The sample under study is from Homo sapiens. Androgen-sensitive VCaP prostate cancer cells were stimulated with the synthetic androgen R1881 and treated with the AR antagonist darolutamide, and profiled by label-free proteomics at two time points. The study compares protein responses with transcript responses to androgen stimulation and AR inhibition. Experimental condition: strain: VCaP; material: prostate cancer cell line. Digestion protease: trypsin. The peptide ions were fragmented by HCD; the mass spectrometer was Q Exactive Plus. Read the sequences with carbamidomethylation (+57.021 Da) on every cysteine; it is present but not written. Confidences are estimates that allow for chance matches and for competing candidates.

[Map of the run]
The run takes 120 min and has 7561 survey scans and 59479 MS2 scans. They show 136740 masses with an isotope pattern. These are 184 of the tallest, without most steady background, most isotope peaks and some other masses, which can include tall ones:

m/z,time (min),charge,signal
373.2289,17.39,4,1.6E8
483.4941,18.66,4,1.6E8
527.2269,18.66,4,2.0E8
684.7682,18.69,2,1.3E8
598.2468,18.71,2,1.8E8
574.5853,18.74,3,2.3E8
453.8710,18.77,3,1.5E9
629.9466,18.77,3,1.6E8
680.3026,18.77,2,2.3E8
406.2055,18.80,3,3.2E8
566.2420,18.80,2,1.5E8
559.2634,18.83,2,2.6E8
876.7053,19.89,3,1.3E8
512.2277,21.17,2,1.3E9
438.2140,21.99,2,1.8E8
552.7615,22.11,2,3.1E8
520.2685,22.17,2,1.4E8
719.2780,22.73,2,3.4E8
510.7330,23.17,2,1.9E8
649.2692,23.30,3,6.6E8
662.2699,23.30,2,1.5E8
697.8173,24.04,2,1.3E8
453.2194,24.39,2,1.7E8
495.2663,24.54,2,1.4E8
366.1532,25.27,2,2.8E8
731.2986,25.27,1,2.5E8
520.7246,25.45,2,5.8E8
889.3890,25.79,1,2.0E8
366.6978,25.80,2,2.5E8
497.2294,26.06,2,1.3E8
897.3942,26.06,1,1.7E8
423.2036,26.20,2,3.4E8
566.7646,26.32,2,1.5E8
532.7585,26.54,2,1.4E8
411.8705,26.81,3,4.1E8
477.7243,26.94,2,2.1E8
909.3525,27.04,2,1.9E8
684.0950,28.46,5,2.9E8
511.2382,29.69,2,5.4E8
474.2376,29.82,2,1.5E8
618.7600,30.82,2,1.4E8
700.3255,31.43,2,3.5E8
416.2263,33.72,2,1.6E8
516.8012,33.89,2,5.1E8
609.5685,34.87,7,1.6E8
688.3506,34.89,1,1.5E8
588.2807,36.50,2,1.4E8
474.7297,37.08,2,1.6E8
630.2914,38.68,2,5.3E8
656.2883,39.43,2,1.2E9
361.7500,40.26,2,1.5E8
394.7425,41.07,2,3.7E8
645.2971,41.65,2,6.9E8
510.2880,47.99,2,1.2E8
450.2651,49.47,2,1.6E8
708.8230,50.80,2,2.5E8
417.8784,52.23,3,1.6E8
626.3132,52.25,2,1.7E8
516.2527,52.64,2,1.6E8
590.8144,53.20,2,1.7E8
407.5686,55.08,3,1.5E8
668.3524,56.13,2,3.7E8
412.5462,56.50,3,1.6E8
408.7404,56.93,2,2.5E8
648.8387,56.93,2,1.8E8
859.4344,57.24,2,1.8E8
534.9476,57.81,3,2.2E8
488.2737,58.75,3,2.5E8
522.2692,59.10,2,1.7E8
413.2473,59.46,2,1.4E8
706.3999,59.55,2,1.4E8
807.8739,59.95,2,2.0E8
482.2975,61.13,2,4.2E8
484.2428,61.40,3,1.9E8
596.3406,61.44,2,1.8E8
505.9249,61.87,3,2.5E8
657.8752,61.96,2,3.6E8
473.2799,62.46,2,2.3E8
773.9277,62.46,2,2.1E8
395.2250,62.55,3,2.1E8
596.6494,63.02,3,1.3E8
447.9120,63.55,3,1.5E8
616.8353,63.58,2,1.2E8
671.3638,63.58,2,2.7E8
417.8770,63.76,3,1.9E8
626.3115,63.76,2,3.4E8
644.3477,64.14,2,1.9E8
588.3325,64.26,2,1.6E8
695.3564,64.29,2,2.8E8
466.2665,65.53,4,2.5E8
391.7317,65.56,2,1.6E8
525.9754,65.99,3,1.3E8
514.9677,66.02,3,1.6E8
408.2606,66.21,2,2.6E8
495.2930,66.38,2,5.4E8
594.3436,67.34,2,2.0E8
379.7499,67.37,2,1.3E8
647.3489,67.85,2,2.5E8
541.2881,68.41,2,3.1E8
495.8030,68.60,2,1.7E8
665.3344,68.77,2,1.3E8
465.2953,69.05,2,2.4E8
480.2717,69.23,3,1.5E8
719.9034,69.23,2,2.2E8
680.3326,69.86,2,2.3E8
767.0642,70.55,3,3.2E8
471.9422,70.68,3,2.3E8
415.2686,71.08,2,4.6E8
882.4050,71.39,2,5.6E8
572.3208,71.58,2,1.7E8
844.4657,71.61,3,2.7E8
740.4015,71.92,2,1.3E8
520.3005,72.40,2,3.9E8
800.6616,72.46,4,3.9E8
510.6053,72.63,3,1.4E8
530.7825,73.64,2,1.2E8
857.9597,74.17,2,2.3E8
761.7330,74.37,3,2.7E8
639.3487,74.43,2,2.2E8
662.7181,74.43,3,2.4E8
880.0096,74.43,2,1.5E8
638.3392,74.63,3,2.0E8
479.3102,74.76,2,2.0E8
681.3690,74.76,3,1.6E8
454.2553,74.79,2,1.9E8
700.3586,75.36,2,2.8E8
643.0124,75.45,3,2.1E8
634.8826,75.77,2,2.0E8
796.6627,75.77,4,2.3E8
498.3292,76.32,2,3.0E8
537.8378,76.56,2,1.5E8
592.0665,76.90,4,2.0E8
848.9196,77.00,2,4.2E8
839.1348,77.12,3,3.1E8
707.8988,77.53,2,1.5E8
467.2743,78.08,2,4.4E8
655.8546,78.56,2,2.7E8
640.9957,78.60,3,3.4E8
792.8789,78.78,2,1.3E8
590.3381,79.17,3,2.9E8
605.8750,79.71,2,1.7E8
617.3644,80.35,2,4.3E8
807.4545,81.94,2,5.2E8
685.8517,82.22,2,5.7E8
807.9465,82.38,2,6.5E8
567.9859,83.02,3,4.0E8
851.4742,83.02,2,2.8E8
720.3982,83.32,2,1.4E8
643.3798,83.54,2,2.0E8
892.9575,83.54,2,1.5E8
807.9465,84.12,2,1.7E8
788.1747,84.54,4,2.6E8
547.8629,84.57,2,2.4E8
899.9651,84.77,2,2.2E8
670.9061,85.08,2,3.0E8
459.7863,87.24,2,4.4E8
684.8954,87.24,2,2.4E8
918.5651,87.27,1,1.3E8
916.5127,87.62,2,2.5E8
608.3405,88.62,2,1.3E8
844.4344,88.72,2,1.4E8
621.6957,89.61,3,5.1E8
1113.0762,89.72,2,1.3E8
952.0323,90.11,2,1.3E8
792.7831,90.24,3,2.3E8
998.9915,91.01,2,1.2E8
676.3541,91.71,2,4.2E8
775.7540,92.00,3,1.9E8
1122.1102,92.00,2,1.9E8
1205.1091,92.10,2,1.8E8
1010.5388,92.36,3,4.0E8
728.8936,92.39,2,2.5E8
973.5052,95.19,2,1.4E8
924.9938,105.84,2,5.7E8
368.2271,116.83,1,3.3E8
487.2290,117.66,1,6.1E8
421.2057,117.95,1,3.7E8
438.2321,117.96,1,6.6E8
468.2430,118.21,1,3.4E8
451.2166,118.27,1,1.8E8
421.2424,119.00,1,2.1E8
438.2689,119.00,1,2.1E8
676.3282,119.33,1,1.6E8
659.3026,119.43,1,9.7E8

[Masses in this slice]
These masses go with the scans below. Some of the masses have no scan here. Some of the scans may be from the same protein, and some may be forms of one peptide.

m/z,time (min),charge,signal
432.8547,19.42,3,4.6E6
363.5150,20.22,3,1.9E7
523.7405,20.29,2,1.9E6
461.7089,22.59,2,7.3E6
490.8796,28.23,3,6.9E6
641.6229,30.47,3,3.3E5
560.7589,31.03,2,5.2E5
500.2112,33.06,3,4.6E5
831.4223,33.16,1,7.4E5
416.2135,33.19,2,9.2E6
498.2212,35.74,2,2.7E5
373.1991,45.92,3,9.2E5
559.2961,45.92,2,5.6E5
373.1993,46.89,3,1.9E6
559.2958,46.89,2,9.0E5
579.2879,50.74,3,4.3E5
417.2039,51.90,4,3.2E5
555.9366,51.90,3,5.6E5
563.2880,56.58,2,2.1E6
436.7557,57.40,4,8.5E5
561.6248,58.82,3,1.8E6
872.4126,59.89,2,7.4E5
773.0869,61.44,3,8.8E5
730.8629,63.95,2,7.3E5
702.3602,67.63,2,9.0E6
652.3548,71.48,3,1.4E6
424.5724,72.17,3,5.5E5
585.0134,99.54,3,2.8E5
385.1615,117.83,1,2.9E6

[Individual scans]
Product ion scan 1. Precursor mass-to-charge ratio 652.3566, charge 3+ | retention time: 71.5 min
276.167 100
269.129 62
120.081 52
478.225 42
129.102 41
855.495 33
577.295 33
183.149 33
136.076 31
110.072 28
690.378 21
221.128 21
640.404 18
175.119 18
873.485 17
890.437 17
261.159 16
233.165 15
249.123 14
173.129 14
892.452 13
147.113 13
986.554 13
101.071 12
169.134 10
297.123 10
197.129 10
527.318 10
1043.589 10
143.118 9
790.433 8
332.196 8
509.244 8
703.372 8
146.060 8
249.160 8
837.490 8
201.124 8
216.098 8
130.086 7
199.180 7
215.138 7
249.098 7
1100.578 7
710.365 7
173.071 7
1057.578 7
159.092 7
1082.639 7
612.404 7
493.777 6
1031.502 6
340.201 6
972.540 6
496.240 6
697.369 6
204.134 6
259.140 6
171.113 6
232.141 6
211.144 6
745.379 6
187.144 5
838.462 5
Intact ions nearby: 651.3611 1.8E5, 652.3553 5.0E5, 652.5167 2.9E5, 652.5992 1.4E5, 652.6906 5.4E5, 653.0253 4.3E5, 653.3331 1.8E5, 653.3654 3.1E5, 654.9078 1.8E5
Top hit: unidentified

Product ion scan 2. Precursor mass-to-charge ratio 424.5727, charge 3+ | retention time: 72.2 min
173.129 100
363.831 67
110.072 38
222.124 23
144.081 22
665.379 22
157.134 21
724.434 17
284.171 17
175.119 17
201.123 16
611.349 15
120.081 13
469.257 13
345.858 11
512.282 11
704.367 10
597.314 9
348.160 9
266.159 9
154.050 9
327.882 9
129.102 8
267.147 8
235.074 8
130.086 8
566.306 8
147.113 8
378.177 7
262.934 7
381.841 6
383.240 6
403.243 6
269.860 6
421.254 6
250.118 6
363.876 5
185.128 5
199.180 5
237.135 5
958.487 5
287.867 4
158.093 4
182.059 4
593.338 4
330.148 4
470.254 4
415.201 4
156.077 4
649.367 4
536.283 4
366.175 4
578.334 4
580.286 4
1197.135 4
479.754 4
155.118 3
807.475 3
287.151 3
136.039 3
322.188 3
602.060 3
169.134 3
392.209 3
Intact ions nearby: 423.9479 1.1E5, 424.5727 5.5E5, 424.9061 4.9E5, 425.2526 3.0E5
Top hit: SLLSM(+15.99)LVEVHK
P(correct): 99%
Protein: Carboxypeptidase D (CPD, O75976)
Assignments:
110.07,imm H
129.10,y1-H2O
130.09,y1-NH3
147.11,y1
173.13,a2
201.12,b2
266.16,y2-H2O
267.15,y2-NH3
284.17,y2
330.15,int(LSM(+15.99)-H2O)
348.16,int(LSM(+15.99))
366.18,int(EVH)
383.24,y3
479.75,y8^2+
512.28,y4
593.34,y5-H2O
611.35,y5
724.43,y6
807.48,y7-CH4SO

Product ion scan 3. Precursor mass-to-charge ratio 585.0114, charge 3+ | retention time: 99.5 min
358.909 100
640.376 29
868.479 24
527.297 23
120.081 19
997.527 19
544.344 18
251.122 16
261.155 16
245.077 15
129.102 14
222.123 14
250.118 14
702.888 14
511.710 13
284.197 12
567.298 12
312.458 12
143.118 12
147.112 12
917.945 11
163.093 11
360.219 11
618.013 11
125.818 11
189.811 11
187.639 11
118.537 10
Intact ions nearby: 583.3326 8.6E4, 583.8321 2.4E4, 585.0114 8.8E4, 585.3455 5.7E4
Top hit: REQLLLDELVALVNK
P(correct): 99%
Protein: EH domain-binding protein 1 (EHBP1, Q8NDI1)
Assignments:
129.10,y1-H2O
147.11,y1
261.16,y2
284.20,int(LVA)
360.22,y3
527.30,b4
544.34,y5
640.38,b5
868.48,b7
997.53,b8

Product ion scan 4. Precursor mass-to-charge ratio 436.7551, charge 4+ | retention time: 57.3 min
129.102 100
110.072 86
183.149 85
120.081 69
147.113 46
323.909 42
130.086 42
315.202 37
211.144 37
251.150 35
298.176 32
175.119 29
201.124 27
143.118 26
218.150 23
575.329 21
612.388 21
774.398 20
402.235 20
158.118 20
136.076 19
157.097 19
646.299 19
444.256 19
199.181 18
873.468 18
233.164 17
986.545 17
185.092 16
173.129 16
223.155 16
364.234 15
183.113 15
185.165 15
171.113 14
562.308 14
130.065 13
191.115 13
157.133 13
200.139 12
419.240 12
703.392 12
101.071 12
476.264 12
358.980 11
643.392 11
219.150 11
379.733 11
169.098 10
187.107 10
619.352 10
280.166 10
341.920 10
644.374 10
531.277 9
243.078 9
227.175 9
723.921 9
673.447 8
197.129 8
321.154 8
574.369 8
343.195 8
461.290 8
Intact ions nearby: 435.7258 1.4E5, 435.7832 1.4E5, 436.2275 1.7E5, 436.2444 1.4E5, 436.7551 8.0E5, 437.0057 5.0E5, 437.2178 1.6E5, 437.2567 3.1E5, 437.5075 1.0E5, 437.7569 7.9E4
Top hit: PLSPILHIVKDESPAK
P(correct): 99%
Protein: Protein transport protein Sec24B (SEC24B, O95487)
Assignments:
110.07,imm H
129.10,y1-H2O
130.09,y1-NH3
147.11,y1
157.10,int(SP-CO)
169.10,int(PA)
183.15,a2
185.09,int(SP)
199.18,int(IL-CO)
200.14,y2-H2O
201.12,y2-NH3
211.14,b2
218.15,y2
223.16,int(LH-CO)
227.18,int(IL)
251.15,int(LH)
280.17,b3-H2O
298.18,b3
315.20,y3
343.20,int(VKD)
364.23,int(ILH)
379.73,b7^2+
402.24,y4
461.29,int(PILH)
531.28,y5
562.31,y10^2+
574.37,int(PILHI)
646.30,y6
723.92,y13^2+
774.40,y7
873.47,y8
986.55,y9

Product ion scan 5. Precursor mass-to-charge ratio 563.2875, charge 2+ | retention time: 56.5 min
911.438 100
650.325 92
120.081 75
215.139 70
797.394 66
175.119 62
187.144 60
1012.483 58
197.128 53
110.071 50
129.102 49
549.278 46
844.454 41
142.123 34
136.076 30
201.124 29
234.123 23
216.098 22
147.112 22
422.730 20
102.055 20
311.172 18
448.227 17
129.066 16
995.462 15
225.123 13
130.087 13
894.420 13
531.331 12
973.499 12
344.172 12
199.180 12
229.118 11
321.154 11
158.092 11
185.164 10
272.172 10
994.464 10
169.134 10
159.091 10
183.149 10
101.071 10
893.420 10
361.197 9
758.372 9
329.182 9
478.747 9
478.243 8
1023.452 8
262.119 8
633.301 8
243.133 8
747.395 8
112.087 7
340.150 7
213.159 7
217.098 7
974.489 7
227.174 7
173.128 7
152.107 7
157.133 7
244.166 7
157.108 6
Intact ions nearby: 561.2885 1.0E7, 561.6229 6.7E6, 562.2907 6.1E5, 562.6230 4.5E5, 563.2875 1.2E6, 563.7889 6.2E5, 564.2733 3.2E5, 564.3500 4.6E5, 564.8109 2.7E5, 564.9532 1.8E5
Top hit: ITNFTTSWR
P(correct): 99%
Protein: EH domain-binding protein 1 (EHBP1, Q8NDI1) (or a close relative)
Assignments:
112.09,imm R-NH3
120.08,imm F
157.11,y1-H2O
158.09,y1-NH3
159.09,imm W
175.12,y1
187.14,a2
197.13,b2-H2O
215.14,b2
216.10,int(TN)
234.12,int(NF-CO)
262.12,int(NF)
311.17,b3-H2O
329.18,b3
344.17,y2-NH3
361.20,y2
448.23,y3
549.28,y4
633.30,y5-NH3
650.33,y5
797.39,y6
893.42,y7-H2O
911.44,y7
994.46,y8-H2O
995.46,y8-NH3
1012.48,y8

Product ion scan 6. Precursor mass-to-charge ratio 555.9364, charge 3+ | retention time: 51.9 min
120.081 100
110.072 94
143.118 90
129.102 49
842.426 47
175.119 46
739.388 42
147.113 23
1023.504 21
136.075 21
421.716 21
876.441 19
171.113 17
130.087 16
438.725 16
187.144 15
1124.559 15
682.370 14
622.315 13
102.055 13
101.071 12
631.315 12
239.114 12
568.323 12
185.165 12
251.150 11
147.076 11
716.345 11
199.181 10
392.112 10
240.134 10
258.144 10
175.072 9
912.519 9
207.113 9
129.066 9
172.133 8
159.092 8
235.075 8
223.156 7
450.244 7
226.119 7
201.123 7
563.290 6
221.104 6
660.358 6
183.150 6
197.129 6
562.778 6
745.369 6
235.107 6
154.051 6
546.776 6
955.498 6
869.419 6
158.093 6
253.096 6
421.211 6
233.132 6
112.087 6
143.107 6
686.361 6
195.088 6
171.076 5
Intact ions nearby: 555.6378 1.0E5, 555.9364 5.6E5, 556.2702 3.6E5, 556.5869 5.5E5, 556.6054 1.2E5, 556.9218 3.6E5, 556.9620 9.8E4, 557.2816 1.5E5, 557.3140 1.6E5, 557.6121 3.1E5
Top hit: GLSM(+15.99)HTFHGNFFVR
P(correct): 99%
Protein: Protein transport protein Sec24B (SEC24B, O95487)
Assignments:
110.07,imm H
112.09,imm R-NH3
120.08,imm F
143.12,a2
158.09,y1-NH3
171.11,b2
175.12,y1
195.09,int(HG)
201.12,int(LS)
221.10,int(HT-H2O)
235.08,int(SM(+15.99))
239.11,int(HT)
240.13,b3-H2O
258.14,b3
438.73,y7^2+
562.78,y9^2+
568.32,y4
622.32,y10-H2O^2+
631.32,y10^2+
682.37,y5
739.39,y6
876.44,y7
1023.50,y8
1124.56,y9

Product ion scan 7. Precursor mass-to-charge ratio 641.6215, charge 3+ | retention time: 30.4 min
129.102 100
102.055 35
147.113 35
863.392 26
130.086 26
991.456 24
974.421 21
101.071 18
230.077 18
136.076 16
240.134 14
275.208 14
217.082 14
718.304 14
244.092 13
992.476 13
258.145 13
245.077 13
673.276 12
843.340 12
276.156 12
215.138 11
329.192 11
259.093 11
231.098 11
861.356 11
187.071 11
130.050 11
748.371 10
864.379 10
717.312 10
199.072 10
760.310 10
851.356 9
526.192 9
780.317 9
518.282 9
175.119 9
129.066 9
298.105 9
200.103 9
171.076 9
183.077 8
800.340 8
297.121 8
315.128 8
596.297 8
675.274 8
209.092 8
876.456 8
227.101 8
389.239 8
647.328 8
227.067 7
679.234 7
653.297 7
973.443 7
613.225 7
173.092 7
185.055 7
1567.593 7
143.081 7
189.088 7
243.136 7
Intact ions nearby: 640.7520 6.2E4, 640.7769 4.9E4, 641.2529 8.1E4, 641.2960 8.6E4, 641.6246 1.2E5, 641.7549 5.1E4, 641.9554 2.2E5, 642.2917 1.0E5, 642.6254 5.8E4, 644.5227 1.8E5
Top hit: KQGEDN(+0.98)STAQDTEELEK
P(correct): 95%
Protein: Protein LYRIC (MTDH, Q86UE4)
Assignments:
101.07,imm Q
102.06,imm E
129.10,y1-H2O
130.09,y1-NH3
147.11,y1
240.13,b2-NH3
258.15,y2-H2O
276.16,y2
297.12,int(QGE-H2O)
315.13,int(QGE)
389.24,y3
518.28,y4
647.33,y5
673.28,b6
748.37,y6
760.31,b7
843.34,b8-H2O
861.36,b8
863.39,y7
973.44,y8-H2O
974.42,y8-NH3
991.46,y8

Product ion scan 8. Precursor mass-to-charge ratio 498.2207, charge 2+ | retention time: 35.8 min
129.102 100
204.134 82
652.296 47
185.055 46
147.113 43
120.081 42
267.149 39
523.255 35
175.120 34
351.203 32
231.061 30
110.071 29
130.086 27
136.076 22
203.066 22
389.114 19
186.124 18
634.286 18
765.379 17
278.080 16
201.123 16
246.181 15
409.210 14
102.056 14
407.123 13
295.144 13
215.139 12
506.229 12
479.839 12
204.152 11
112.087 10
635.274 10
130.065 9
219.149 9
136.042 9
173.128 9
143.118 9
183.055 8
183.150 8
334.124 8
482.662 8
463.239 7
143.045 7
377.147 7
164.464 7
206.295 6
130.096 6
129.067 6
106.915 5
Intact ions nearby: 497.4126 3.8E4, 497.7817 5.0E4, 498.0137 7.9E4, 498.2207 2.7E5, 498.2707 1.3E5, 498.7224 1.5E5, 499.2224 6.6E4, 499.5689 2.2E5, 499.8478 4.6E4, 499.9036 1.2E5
Top hit: DDIENM(+31.99)VK
P(correct): 90%
Protein: Stress-70 protein, mitochondrial (HSPA9, P38646)
Assignments:
102.06,imm E
129.10,y1-H2O
130.09,y1-NH3
147.11,y1
203.07,a2
231.06,b2
246.18,y2
377.15,int(NM(+31.99)V)
389.11,int(ENM(+31.99)-H2O)
407.12,int(ENM(+31.99))
409.21,y3
506.23,y4-NH3
523.26,y4
634.29,y5-H2O
635.27,y5-NH3
652.30,y5
765.38,y6

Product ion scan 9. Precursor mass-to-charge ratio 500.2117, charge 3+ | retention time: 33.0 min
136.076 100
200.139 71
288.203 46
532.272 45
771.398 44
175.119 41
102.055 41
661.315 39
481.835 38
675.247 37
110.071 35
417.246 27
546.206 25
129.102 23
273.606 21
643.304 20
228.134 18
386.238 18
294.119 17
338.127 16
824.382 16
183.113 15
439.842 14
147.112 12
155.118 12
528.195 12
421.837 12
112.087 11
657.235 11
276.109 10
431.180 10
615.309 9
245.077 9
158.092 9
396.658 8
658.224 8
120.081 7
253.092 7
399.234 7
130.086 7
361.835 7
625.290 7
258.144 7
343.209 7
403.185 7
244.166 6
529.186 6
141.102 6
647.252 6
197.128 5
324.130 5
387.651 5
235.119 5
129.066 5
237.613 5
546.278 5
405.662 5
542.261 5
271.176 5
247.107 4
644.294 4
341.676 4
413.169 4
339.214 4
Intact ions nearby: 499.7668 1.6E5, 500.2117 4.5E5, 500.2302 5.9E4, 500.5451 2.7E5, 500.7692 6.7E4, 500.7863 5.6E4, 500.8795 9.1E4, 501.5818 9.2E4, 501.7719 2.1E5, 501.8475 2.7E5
Top hit: (+27.99)-QHHDEYEDEIR
P(correct): 90%
Protein: Carboxypeptidase D (CPD, O75976)
Assignments:
102.06,imm E
110.07,imm H
112.09,imm R-NH3
129.07,a1
136.08,imm Y
158.09,y1-NH3
175.12,y1
245.08,int(DE)
253.09,int(HD)
271.18,y2-NH3
273.61,b4^2+
276.11,b2-H2O
288.20,y2
294.12,b2
338.13,b5^2+
399.23,y3-H2O
403.19,a3
413.17,b3-H2O
417.25,y3
431.18,b3
528.20,b4-H2O
532.27,y4
546.21,b4
643.30,y5-H2O
644.29,y5-NH3
647.25,a5
657.24,b5-H2O
658.22,b5-NH3
661.32,y5
675.25,b5
824.38,y6

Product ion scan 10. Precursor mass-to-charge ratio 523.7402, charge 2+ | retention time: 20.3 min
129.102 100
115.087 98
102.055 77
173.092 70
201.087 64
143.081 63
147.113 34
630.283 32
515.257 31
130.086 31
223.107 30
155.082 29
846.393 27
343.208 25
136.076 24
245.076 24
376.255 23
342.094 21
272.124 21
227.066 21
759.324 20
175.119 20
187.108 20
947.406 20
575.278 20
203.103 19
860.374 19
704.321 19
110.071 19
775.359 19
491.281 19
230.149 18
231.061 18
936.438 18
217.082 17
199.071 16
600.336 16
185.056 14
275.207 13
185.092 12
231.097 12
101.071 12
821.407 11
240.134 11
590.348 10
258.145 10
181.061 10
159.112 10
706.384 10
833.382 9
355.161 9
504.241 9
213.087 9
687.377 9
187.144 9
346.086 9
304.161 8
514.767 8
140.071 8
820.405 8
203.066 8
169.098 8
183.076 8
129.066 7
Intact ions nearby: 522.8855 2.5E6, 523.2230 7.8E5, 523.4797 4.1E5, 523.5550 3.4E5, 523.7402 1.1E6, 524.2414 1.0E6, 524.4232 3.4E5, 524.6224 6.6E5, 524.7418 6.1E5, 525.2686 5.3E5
Top hit: AEAAEAAEER
P(correct): 99%
Protein: Hamartin (TSC1, Q92574)
Assignments:
102.06,imm E
173.09,a2
175.12,y1
183.08,b2-H2O
201.09,b2
272.12,b3
304.16,y2
504.24,y4
575.28,y5
704.32,y6
775.36,y7
846.39,y8

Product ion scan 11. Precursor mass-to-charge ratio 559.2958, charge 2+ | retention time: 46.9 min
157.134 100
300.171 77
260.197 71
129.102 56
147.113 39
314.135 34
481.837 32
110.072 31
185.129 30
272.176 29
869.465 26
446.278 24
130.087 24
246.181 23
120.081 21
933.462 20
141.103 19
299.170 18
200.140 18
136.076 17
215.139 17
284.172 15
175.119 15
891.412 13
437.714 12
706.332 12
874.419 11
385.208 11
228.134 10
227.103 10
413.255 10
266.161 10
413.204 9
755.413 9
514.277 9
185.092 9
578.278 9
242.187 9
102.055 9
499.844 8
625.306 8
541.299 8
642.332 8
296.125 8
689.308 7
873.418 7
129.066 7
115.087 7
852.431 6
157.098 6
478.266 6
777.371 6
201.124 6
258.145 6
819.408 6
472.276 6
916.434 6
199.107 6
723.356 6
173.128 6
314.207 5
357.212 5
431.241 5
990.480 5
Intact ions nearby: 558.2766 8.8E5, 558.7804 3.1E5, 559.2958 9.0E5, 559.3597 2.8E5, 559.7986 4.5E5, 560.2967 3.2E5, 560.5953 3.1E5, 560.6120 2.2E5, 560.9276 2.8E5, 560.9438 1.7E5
Top hit: AINLQM(+15.99)FHK
P(correct): 99%
Protein: RUN and FYVE domain-containing protein 1 (RUFY1, Q96T51)
Assignments:
110.07,imm H
120.08,imm F
129.10,y1-H2O
130.09,y1-NH3
147.11,y1
157.13,a2
185.13,b2
266.16,y2-H2O
284.17,y2
299.17,b3
431.24,y3
514.28,y4-CH4SO
578.28,y4
642.33,y5-CH4SO
689.31,y5-NH3
706.33,y5
869.47,y7-CH4SO
916.43,y7-NH3
933.46,y7

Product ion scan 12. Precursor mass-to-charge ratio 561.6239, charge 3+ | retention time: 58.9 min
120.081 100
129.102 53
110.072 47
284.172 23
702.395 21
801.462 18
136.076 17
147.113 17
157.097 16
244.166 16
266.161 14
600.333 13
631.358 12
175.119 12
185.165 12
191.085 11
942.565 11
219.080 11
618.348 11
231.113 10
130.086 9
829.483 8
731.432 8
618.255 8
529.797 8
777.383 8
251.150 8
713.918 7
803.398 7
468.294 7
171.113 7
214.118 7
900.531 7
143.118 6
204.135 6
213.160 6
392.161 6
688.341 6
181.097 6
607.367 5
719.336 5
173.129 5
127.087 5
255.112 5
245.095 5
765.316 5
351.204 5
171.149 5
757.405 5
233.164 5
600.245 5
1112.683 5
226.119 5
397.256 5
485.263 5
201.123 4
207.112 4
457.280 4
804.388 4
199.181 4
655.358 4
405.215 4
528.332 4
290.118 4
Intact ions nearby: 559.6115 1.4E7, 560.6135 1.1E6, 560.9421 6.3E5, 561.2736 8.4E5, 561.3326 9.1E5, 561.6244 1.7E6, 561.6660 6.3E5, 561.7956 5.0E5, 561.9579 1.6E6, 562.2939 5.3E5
Top hit: M(+15.99)AAGTSTFVVAYAIHK
P(correct): 99%
Protein: Protein FAM210B, mitochondrial (FAM210B, Q96KR6)
Assignments:
110.07,imm H
120.08,imm F
129.10,y1-H2O
130.09,y1-NH3
136.08,imm Y
143.12,int(VA-CO)
147.11,y1
171.11,int(VA)
191.09,a2
219.08,b2
226.12,b3-CH4SO
251.15,int(IH)
266.16,y2-H2O
284.17,y2
290.12,b3
397.26,y3
405.22,int(VAYA)
468.29,y4
618.26,b7-H2O
618.35,y11^2+
631.36,y5
702.40,y6
719.34,b8-CH4SO
801.46,y7
900.53,y8

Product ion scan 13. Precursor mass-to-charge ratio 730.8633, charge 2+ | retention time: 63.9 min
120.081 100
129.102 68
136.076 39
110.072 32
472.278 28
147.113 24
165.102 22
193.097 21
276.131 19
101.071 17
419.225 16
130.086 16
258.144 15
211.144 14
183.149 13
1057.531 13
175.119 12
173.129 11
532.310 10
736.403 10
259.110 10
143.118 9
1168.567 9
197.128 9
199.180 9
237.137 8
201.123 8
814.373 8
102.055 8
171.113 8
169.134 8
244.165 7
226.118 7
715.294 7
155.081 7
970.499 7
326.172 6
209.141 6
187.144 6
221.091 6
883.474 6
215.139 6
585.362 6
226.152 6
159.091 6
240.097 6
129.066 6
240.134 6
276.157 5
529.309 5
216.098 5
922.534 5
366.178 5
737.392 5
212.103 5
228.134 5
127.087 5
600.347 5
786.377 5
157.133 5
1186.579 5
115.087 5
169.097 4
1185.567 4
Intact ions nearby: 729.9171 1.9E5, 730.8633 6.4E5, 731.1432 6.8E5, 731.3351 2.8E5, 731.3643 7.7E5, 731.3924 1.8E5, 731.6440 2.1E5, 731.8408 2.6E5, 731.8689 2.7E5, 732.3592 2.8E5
Top hit: FQQSSFGFLGSQK
P(correct): 99%
Protein: Stomatin-like protein 1 (STOML1, Q9UBI4)
Assignments:
101.07,imm Q
120.08,imm F
129.10,y1-H2O
130.09,y1-NH3
147.11,y1
258.14,y2-NH3
259.11,b2-NH3
276.13,b2
419.23,y4
532.31,y5
736.40,y7
883.47,y8
970.50,y9
1057.53,y10
1168.57,y11-NH3

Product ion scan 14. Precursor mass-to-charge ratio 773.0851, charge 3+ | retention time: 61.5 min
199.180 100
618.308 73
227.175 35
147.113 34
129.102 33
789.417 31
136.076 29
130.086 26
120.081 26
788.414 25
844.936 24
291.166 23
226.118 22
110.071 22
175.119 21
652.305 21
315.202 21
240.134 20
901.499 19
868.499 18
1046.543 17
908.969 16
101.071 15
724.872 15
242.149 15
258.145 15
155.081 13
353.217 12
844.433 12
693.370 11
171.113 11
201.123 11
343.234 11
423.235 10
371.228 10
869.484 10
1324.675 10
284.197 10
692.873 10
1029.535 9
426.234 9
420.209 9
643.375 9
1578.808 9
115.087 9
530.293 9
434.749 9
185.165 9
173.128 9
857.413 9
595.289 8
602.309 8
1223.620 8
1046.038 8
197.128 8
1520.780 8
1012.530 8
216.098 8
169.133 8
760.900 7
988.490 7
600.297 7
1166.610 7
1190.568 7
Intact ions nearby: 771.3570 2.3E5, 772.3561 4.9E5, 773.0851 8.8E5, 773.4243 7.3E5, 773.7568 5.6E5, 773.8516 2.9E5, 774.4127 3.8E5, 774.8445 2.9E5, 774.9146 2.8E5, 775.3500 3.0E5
Top hit: ILGSLQQGPVTGHQLGLPTEGSK
P(correct): 99%
Protein: Patatin-like phospholipase domain-containing protein 7 (PNPLA7, Q6ZV29)
Assignments:
101.07,imm Q
110.07,imm H
129.10,y1-H2O
130.09,y1-NH3
147.11,y1
155.08,int(GP)
169.13,int(PV-CO)
171.11,int(LG)
173.13,int(SL-CO)
197.13,int(PV)
199.18,a2
201.12,int(SL)
227.18,b2
240.13,int(LGS-H2O)
242.15,int(LQ)
258.15,int(LGS)
284.20,b3
291.17,y3
343.23,a4
353.22,b4-H2O
371.23,b4
420.21,y4
600.30,y6-H2O
618.31,y6
760.90,y15^2+
788.41,y8
789.42,y16^2+
844.43,y17-H2O^2+
844.94,y17-NH3^2+
901.50,y9
908.97,y18-NH3^2+
1012.53,y10-NH3
1046.04,y21^2+
1046.54,y21^2+ isotope
1166.61,y11
1324.68,y13

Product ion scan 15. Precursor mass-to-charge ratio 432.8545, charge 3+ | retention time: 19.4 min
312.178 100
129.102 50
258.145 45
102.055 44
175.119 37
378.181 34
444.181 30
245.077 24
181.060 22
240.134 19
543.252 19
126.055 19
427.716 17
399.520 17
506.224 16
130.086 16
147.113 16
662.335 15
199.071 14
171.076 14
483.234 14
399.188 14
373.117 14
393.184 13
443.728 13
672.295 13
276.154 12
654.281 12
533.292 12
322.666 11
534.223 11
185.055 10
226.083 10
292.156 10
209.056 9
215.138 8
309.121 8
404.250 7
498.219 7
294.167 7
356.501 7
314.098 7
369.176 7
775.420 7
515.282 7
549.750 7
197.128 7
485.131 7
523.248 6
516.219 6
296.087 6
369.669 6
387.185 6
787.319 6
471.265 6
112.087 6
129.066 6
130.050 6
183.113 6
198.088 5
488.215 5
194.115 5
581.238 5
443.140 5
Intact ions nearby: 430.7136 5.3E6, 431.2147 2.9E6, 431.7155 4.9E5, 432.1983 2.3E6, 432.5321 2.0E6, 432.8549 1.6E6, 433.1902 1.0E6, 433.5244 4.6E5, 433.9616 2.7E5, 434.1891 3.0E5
Top hit: (-17.03)-QSDEVGDRDHR
P(correct): 90%
Protein: Alpha-taxilin (TXLNA, P40222)
Assignments:
102.06,imm E
112.09,imm R-NH3
171.08,a2
175.12,y1
181.06,b2-H2O
199.07,b2
292.16,y4^2+
294.17,y2-H2O
296.09,b3-H2O
312.18,y2
314.10,b3
369.18,y6-H2O^2+
369.67,y6-NH3^2+
378.18,y6^2+
427.72,y7^2+
443.14,b4
444.18,int(GDRD)
483.23,y8-H2O^2+
549.75,y9^2+
Further peaks fit a co-eluting peptide: ENM(+15.99)ELEEKEK [z=3] - y1 147.11, y2 276.15, y3 404.25, y4 533.29, y5 662.34, y6 775.42

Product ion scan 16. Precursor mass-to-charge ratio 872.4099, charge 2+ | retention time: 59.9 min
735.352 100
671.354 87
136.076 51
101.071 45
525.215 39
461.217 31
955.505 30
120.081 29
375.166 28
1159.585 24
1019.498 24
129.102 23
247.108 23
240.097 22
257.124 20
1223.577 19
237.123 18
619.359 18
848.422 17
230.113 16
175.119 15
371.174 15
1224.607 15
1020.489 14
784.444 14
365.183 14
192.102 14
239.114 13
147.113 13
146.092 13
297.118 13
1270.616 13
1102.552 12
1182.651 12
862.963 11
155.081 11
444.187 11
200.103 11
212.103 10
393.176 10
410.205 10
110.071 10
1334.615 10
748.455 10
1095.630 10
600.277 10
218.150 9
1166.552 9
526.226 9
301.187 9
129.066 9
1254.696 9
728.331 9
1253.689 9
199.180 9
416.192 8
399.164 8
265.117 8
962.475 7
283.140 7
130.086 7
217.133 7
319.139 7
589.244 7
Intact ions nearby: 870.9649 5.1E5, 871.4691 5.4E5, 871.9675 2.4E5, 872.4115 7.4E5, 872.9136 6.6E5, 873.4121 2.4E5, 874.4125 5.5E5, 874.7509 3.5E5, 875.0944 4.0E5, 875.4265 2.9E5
Top hit: YTQQGFGNLPICM(+15.99)AK
P(correct): 99%
Protein: Monofunctional C1-tetrahydrofolate synthase, mitochondrial (MTHFD1L, Q6UB35)
Assignments:
101.07,imm Q
120.08,imm F
129.10,y1-H2O
130.09,y1-NH3
136.08,imm Y
147.11,y1
218.15,y2
237.12,a2
247.11,b2-H2O
265.12,b2
301.19,y3-CH4SO
319.14,int(FGN)
365.18,y3
371.17,int(PIC)
375.17,b3-H2O
393.18,b3
461.22,y4-CH4SO
525.22,y4
589.24,int(PICM(+15.99)A)
671.35,y6-CH4SO
735.35,y6
955.51,y9-CH4SO
962.48,y8
1019.50,y9
1159.59,y11-CH4SO
1223.58,y11
1334.62,y12-NH3

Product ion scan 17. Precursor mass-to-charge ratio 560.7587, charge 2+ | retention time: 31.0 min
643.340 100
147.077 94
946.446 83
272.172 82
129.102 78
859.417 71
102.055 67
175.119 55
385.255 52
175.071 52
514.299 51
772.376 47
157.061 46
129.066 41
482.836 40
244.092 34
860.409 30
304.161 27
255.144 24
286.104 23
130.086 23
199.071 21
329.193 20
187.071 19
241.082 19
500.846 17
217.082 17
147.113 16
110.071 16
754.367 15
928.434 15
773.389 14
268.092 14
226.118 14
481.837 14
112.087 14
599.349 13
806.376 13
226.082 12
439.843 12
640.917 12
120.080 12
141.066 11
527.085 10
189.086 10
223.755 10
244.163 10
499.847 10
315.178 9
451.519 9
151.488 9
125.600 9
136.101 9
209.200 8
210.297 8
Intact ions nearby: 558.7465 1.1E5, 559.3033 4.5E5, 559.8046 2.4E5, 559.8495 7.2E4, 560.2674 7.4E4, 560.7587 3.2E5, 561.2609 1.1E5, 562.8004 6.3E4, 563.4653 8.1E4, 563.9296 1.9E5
Top hit: SSSSEEELPR
P(correct): 99%
Protein: Caspase recruitment domain-containing protein 8 (CARD8, Q9Y2G2)
Assignments:
102.06,imm E
112.09,imm R-NH3
147.08,a2
157.06,b2-H2O
175.07,b2
175.12,y1
189.09,int(SE-CO)
199.07,int(SE-H2O)
217.08,int(SE)
244.09,b3-H2O
255.14,y2-NH3
272.17,y2
385.26,y3
514.30,y4
643.34,y5
754.37,y6-H2O
772.38,y6
859.42,y7
928.43,y8-H2O
946.45,y8

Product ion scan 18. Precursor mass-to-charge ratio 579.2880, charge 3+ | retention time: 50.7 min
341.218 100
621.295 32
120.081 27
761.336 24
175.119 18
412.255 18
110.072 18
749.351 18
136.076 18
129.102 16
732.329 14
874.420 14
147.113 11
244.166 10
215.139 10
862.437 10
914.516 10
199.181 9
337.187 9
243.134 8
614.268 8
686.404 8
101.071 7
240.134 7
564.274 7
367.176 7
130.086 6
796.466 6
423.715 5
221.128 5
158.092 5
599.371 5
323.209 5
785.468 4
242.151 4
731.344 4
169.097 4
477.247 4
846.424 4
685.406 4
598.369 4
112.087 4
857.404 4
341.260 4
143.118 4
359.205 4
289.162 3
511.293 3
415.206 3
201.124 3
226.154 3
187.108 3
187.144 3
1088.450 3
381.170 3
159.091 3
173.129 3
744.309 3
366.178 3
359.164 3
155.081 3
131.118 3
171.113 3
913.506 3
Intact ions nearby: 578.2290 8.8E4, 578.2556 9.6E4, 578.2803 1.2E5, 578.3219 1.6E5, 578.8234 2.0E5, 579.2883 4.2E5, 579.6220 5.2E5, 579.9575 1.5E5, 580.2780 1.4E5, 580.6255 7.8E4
Top hit: TFNHNFILQGSSTNR
P(correct): 99%
Protein: Rab effector MyRIP (MYRIP, Q8NFW9)
Assignments:
101.07,imm Q
110.07,imm H
112.09,imm R-NH3
120.08,imm F
158.09,y1-NH3
175.12,y1
221.13,a2
289.16,y2
366.18,y7-H2O^2+
381.17,b6^2+
412.26,int(ILQG)
564.27,y5
614.27,b5
621.30,y6
731.34,y7-H2O
732.33,y7-NH3
744.31,b6-NH3
749.35,y7
761.34,b6
846.42,a7
862.44,y8
874.42,b7

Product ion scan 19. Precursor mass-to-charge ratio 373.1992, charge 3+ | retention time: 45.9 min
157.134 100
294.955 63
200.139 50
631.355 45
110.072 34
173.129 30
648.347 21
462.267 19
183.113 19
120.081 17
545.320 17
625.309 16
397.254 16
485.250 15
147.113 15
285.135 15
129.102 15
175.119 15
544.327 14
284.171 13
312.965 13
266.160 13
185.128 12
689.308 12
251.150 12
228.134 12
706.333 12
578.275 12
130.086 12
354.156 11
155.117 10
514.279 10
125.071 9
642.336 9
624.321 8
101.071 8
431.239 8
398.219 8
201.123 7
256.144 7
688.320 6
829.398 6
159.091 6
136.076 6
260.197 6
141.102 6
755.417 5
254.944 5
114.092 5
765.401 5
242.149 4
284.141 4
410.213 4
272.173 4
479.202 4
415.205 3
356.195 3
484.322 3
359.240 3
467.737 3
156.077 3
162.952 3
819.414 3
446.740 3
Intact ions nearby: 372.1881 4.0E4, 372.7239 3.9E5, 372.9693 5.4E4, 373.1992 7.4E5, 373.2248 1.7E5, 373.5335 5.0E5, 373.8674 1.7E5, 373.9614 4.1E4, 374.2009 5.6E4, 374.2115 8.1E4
The same neutral mass as scan 11, in a different charge state. Recurring here: that scan's b2, y1, y2, y3, y4 and y5.
Top hit: AINLQM(+15.99)FHK
P(correct): 99%
Protein: RUN and FYVE domain-containing protein 1 (RUFY1, Q96T51)
Assignments:
101.07,imm Q
110.07,imm H
120.08,imm F
129.10,y1-H2O
130.09,y1-NH3
147.11,y1
157.13,a2
185.13,b2
266.16,y2-H2O
284.17,y2
356.20,int(NLQ)
410.21,y6^2+
431.24,y3
514.28,y4-CH4SO
578.28,y4
642.34,y5-CH4SO
689.31,y5-NH3
706.33,y5
755.42,y6-CH4SO
819.41,y6

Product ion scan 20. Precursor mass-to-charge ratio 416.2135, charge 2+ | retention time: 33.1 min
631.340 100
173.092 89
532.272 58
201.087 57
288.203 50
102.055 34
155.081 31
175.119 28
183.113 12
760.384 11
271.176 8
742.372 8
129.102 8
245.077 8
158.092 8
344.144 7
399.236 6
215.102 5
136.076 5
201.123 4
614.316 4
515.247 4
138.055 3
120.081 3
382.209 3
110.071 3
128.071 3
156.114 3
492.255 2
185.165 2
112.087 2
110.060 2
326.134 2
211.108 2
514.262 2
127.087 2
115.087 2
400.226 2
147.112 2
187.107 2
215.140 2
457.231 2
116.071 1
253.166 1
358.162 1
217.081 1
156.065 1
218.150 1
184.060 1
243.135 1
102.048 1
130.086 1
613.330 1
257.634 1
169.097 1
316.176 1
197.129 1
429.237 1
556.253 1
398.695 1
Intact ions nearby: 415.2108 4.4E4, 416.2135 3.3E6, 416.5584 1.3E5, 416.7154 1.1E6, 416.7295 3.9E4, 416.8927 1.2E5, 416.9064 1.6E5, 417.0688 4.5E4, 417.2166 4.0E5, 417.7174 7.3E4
Top hit: AEVDELR
P(correct): 99%
Protein: E3 ubiquitin-protein ligase BRE1B (RNF40, O75150)
Assignments:
102.06,imm E
112.09,imm R-NH3
158.09,y1-NH3
173.09,a2
175.12,y1
187.11,int(VD-CO)
201.09,b2
215.10,int(VD)
215.14,int(EL-CO)
217.08,int(DE-CO)
243.14,int(EL)
245.08,int(DE)
257.63,y4-H2O^2+
271.18,y2-NH3
288.20,y2
316.18,y5^2+
326.13,int(EVD-H2O)
344.14,int(EVD)
358.16,int(DEL)
399.24,y3-H2O
457.23,int(VDEL)
514.26,y4-H2O
515.25,y4-NH3
532.27,y4
613.33,y5-H2O
614.32,y5-NH3
631.34,y5
742.37,y6-H2O
760.38,y6

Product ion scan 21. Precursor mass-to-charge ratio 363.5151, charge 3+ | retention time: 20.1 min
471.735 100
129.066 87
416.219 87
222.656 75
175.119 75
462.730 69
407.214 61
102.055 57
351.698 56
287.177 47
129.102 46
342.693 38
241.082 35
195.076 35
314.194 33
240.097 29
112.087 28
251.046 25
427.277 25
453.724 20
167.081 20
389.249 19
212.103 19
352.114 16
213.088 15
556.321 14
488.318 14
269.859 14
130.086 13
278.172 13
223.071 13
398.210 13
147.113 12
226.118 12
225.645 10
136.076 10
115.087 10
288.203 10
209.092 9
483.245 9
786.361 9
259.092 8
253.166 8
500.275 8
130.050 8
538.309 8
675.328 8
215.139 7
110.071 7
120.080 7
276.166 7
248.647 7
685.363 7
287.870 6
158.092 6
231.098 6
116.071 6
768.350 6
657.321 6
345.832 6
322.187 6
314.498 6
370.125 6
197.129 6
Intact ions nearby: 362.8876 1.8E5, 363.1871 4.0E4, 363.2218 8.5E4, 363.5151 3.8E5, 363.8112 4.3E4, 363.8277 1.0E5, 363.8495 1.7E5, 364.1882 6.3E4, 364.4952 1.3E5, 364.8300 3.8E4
Top hit: EQEEELRR
P(correct): 99%
Protein: Hepatoma-derived growth factor-related protein 2 (HDGFL2, Q7Z4V5)
Assignments:
102.06,a1
112.09,imm R-NH3
158.09,y1-NH3
175.12,y1
222.66,y3^2+
231.10,int(EE-CO)
240.10,b2-H2O
241.08,b2-NH3
259.09,int(EE)
278.17,y4-H2O^2+
287.18,y4^2+
314.19,y2-NH3
342.69,y5-H2O^2+
351.70,y5^2+
370.13,b3-NH3
407.21,y6-H2O^2+
416.22,y6^2+
427.28,y3-NH3
471.74,y7-NH3^2+
556.32,y4-NH3
685.36,y5-NH3

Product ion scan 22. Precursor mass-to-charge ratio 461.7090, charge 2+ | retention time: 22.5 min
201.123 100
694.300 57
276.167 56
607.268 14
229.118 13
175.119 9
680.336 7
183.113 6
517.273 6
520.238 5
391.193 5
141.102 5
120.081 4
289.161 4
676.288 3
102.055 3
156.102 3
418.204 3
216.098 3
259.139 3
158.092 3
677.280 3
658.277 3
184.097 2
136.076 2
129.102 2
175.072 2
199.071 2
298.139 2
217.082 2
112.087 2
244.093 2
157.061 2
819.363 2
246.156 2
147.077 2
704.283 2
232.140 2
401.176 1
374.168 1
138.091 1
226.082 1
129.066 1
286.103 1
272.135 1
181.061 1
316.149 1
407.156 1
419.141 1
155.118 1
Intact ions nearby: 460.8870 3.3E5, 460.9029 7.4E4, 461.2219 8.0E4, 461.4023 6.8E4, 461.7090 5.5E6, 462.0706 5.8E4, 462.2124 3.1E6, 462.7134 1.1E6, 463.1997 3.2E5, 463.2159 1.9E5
Top hit: DLSSEDTR
P(correct): 99%
Protein: Cyclic AMP-dependent transcription factor ATF-1 (ATF1, P18846)
Assignments:
102.06,imm E
112.09,imm R-NH3
147.08,int(SS-CO)
157.06,int(SS-H2O)
158.09,y1-NH3
175.07,int(SS)
175.12,y1
199.07,int(SE-H2O)
201.12,a2
217.08,int(SE)
229.12,b2
259.14,y2-NH3
276.17,y2
298.14,b3-H2O
316.15,b3
374.17,y3-NH3
391.19,y3
419.14,int(SSED)
520.24,y4
607.27,y5
676.29,y6-H2O
694.30,y6
Further peaks fit a co-eluting peptide: NEYVENR [z=2] - b2 244.09, y2 289.16, b3 407.16, y3 418.20, y4 517.27, y5 680.34

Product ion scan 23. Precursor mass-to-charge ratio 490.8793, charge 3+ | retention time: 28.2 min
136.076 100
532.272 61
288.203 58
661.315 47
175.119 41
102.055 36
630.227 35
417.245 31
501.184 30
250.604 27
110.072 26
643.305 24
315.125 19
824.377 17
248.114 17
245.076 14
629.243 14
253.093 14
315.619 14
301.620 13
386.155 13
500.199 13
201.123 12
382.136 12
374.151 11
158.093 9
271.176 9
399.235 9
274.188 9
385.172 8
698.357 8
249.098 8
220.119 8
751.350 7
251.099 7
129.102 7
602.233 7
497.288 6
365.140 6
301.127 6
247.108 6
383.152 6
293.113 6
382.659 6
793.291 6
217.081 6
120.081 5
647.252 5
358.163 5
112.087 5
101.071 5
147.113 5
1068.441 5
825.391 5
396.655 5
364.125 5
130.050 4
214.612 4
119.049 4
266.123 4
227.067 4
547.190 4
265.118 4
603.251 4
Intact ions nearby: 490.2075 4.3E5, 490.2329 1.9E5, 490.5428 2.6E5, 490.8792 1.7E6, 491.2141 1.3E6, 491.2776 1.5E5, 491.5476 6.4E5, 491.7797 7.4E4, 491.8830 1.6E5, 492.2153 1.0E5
Against scan 9, the neutral mass is about 28.00 Da lighter. The peaks in common include that scan's y1, y2, y3, y4, y5 and y6. Moved by the same mass: that scan's b2 to 266.12, b5 to 647.25.
Top hit: QHHDEYEDEIR
P(correct): 99%
Protein: Carboxypeptidase D (CPD, O75976)
Assignments:
101.07,a1
102.06,imm E
110.07,imm H
112.09,imm R-NH3
136.08,imm Y
158.09,y1-NH3
175.12,y1
217.08,int(DE-CO)
227.07,int(DE-H2O)
245.08,int(DE)
248.11,b2-H2O
249.10,b2-NH3
250.60,b4-H2O^2+
253.09,int(HD)
265.12,int(EY-CO)
266.12,b2
271.18,y2-NH3
288.20,y2
293.11,int(EY)
315.13,b5-H2O^2+
315.62,b5-NH3^2+
358.16,int(DEI)
364.13,int(HDE-H2O)
382.14,int(HDE)
385.17,b3-H2O
386.16,b3-NH3
396.66,b6-H2O^2+
399.24,y3-H2O
417.25,y3
500.20,b4-H2O
501.18,b4-NH3
532.27,y4
603.25,y9^2+
629.24,b5-H2O
630.23,b5-NH3
643.31,y5-H2O
647.25,b5
661.32,y5
793.29,b6-NH3
824.38,y6
1068.44,y8

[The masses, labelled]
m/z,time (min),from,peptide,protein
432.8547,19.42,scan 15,(-17.03)-QSDEVGDRDHR,TXLNA
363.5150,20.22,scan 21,EQEEELRR,HDGFL2
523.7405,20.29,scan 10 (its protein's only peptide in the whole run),AEAAEAAEER,TSC1 (rests on one peptide)
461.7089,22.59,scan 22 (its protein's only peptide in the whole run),DLSSEDTR,ATF1 (rests on one peptide)
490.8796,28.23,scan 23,QHHDEYEDEIR,CPD
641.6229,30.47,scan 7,KQGEDN(+0.98)STAQDTEELEK,MTDH
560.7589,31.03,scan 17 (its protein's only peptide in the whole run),SSSSEEELPR,CARD8 (rests on one peptide)
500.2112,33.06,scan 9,(+27.99)-QHHDEYEDEIR,CPD
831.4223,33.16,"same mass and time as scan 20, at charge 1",AEVDELR,RNF40
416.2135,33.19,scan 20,AEVDELR,RNF40
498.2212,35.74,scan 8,DDIENM(+31.99)VK,HSPA9
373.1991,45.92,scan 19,AINLQM(+15.99)FHK,RUFY1
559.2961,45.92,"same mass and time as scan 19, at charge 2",AINLQM(+15.99)FHK,RUFY1
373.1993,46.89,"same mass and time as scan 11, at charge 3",AINLQM(+15.99)FHK,RUFY1
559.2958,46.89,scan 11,AINLQM(+15.99)FHK,RUFY1
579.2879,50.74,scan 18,TFNHNFILQGSSTNR,MYRIP
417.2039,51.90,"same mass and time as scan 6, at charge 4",GLSM(+15.99)HTFHGNFFVR,SEC24B
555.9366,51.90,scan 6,GLSM(+15.99)HTFHGNFFVR,SEC24B
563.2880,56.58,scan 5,ITNFTTSWR,EHBP1 (or a close relative)
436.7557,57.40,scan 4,PLSPILHIVKDESPAK,SEC24B
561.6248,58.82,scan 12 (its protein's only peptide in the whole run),M(+15.99)AAGTSTFVVAYAIHK,FAM210B (rests on one peptide)
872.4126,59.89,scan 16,YTQQGFGNLPICM(+15.99)AK,MTHFD1L
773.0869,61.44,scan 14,ILGSLQQGPVTGHQLGLPTEGSK,PNPLA7
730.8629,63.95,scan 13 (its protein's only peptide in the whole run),FQQSSFGFLGSQK,STOML1 (rests on one peptide)
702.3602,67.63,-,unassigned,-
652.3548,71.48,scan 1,unassigned,-
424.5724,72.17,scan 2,SLLSM(+15.99)LVEVHK,CPD
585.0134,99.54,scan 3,REQLLLDELVALVNK,EHBP1
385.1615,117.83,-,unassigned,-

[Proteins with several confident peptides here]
- Scans 2, 9 and 23: 2 peptides of Carboxypeptidase D (CPD, O75976). These scans cover residues 1203-1213 and 1339-1349 of its 1380 residues.
- Scans 3 and 5: 2 peptides of EH domain-binding protein 1 (EHBP1, Q8NDI1). These scans cover residues 465-473 and 1174-1188 of its 1231 residues. 1 of the peptides could also come from a close relative.
- Scans 4 and 6: 2 peptides of Protein transport protein Sec24B (SEC24B, O95487). These scans cover residues 931-944 and 1222-1237 of its 1268 residues.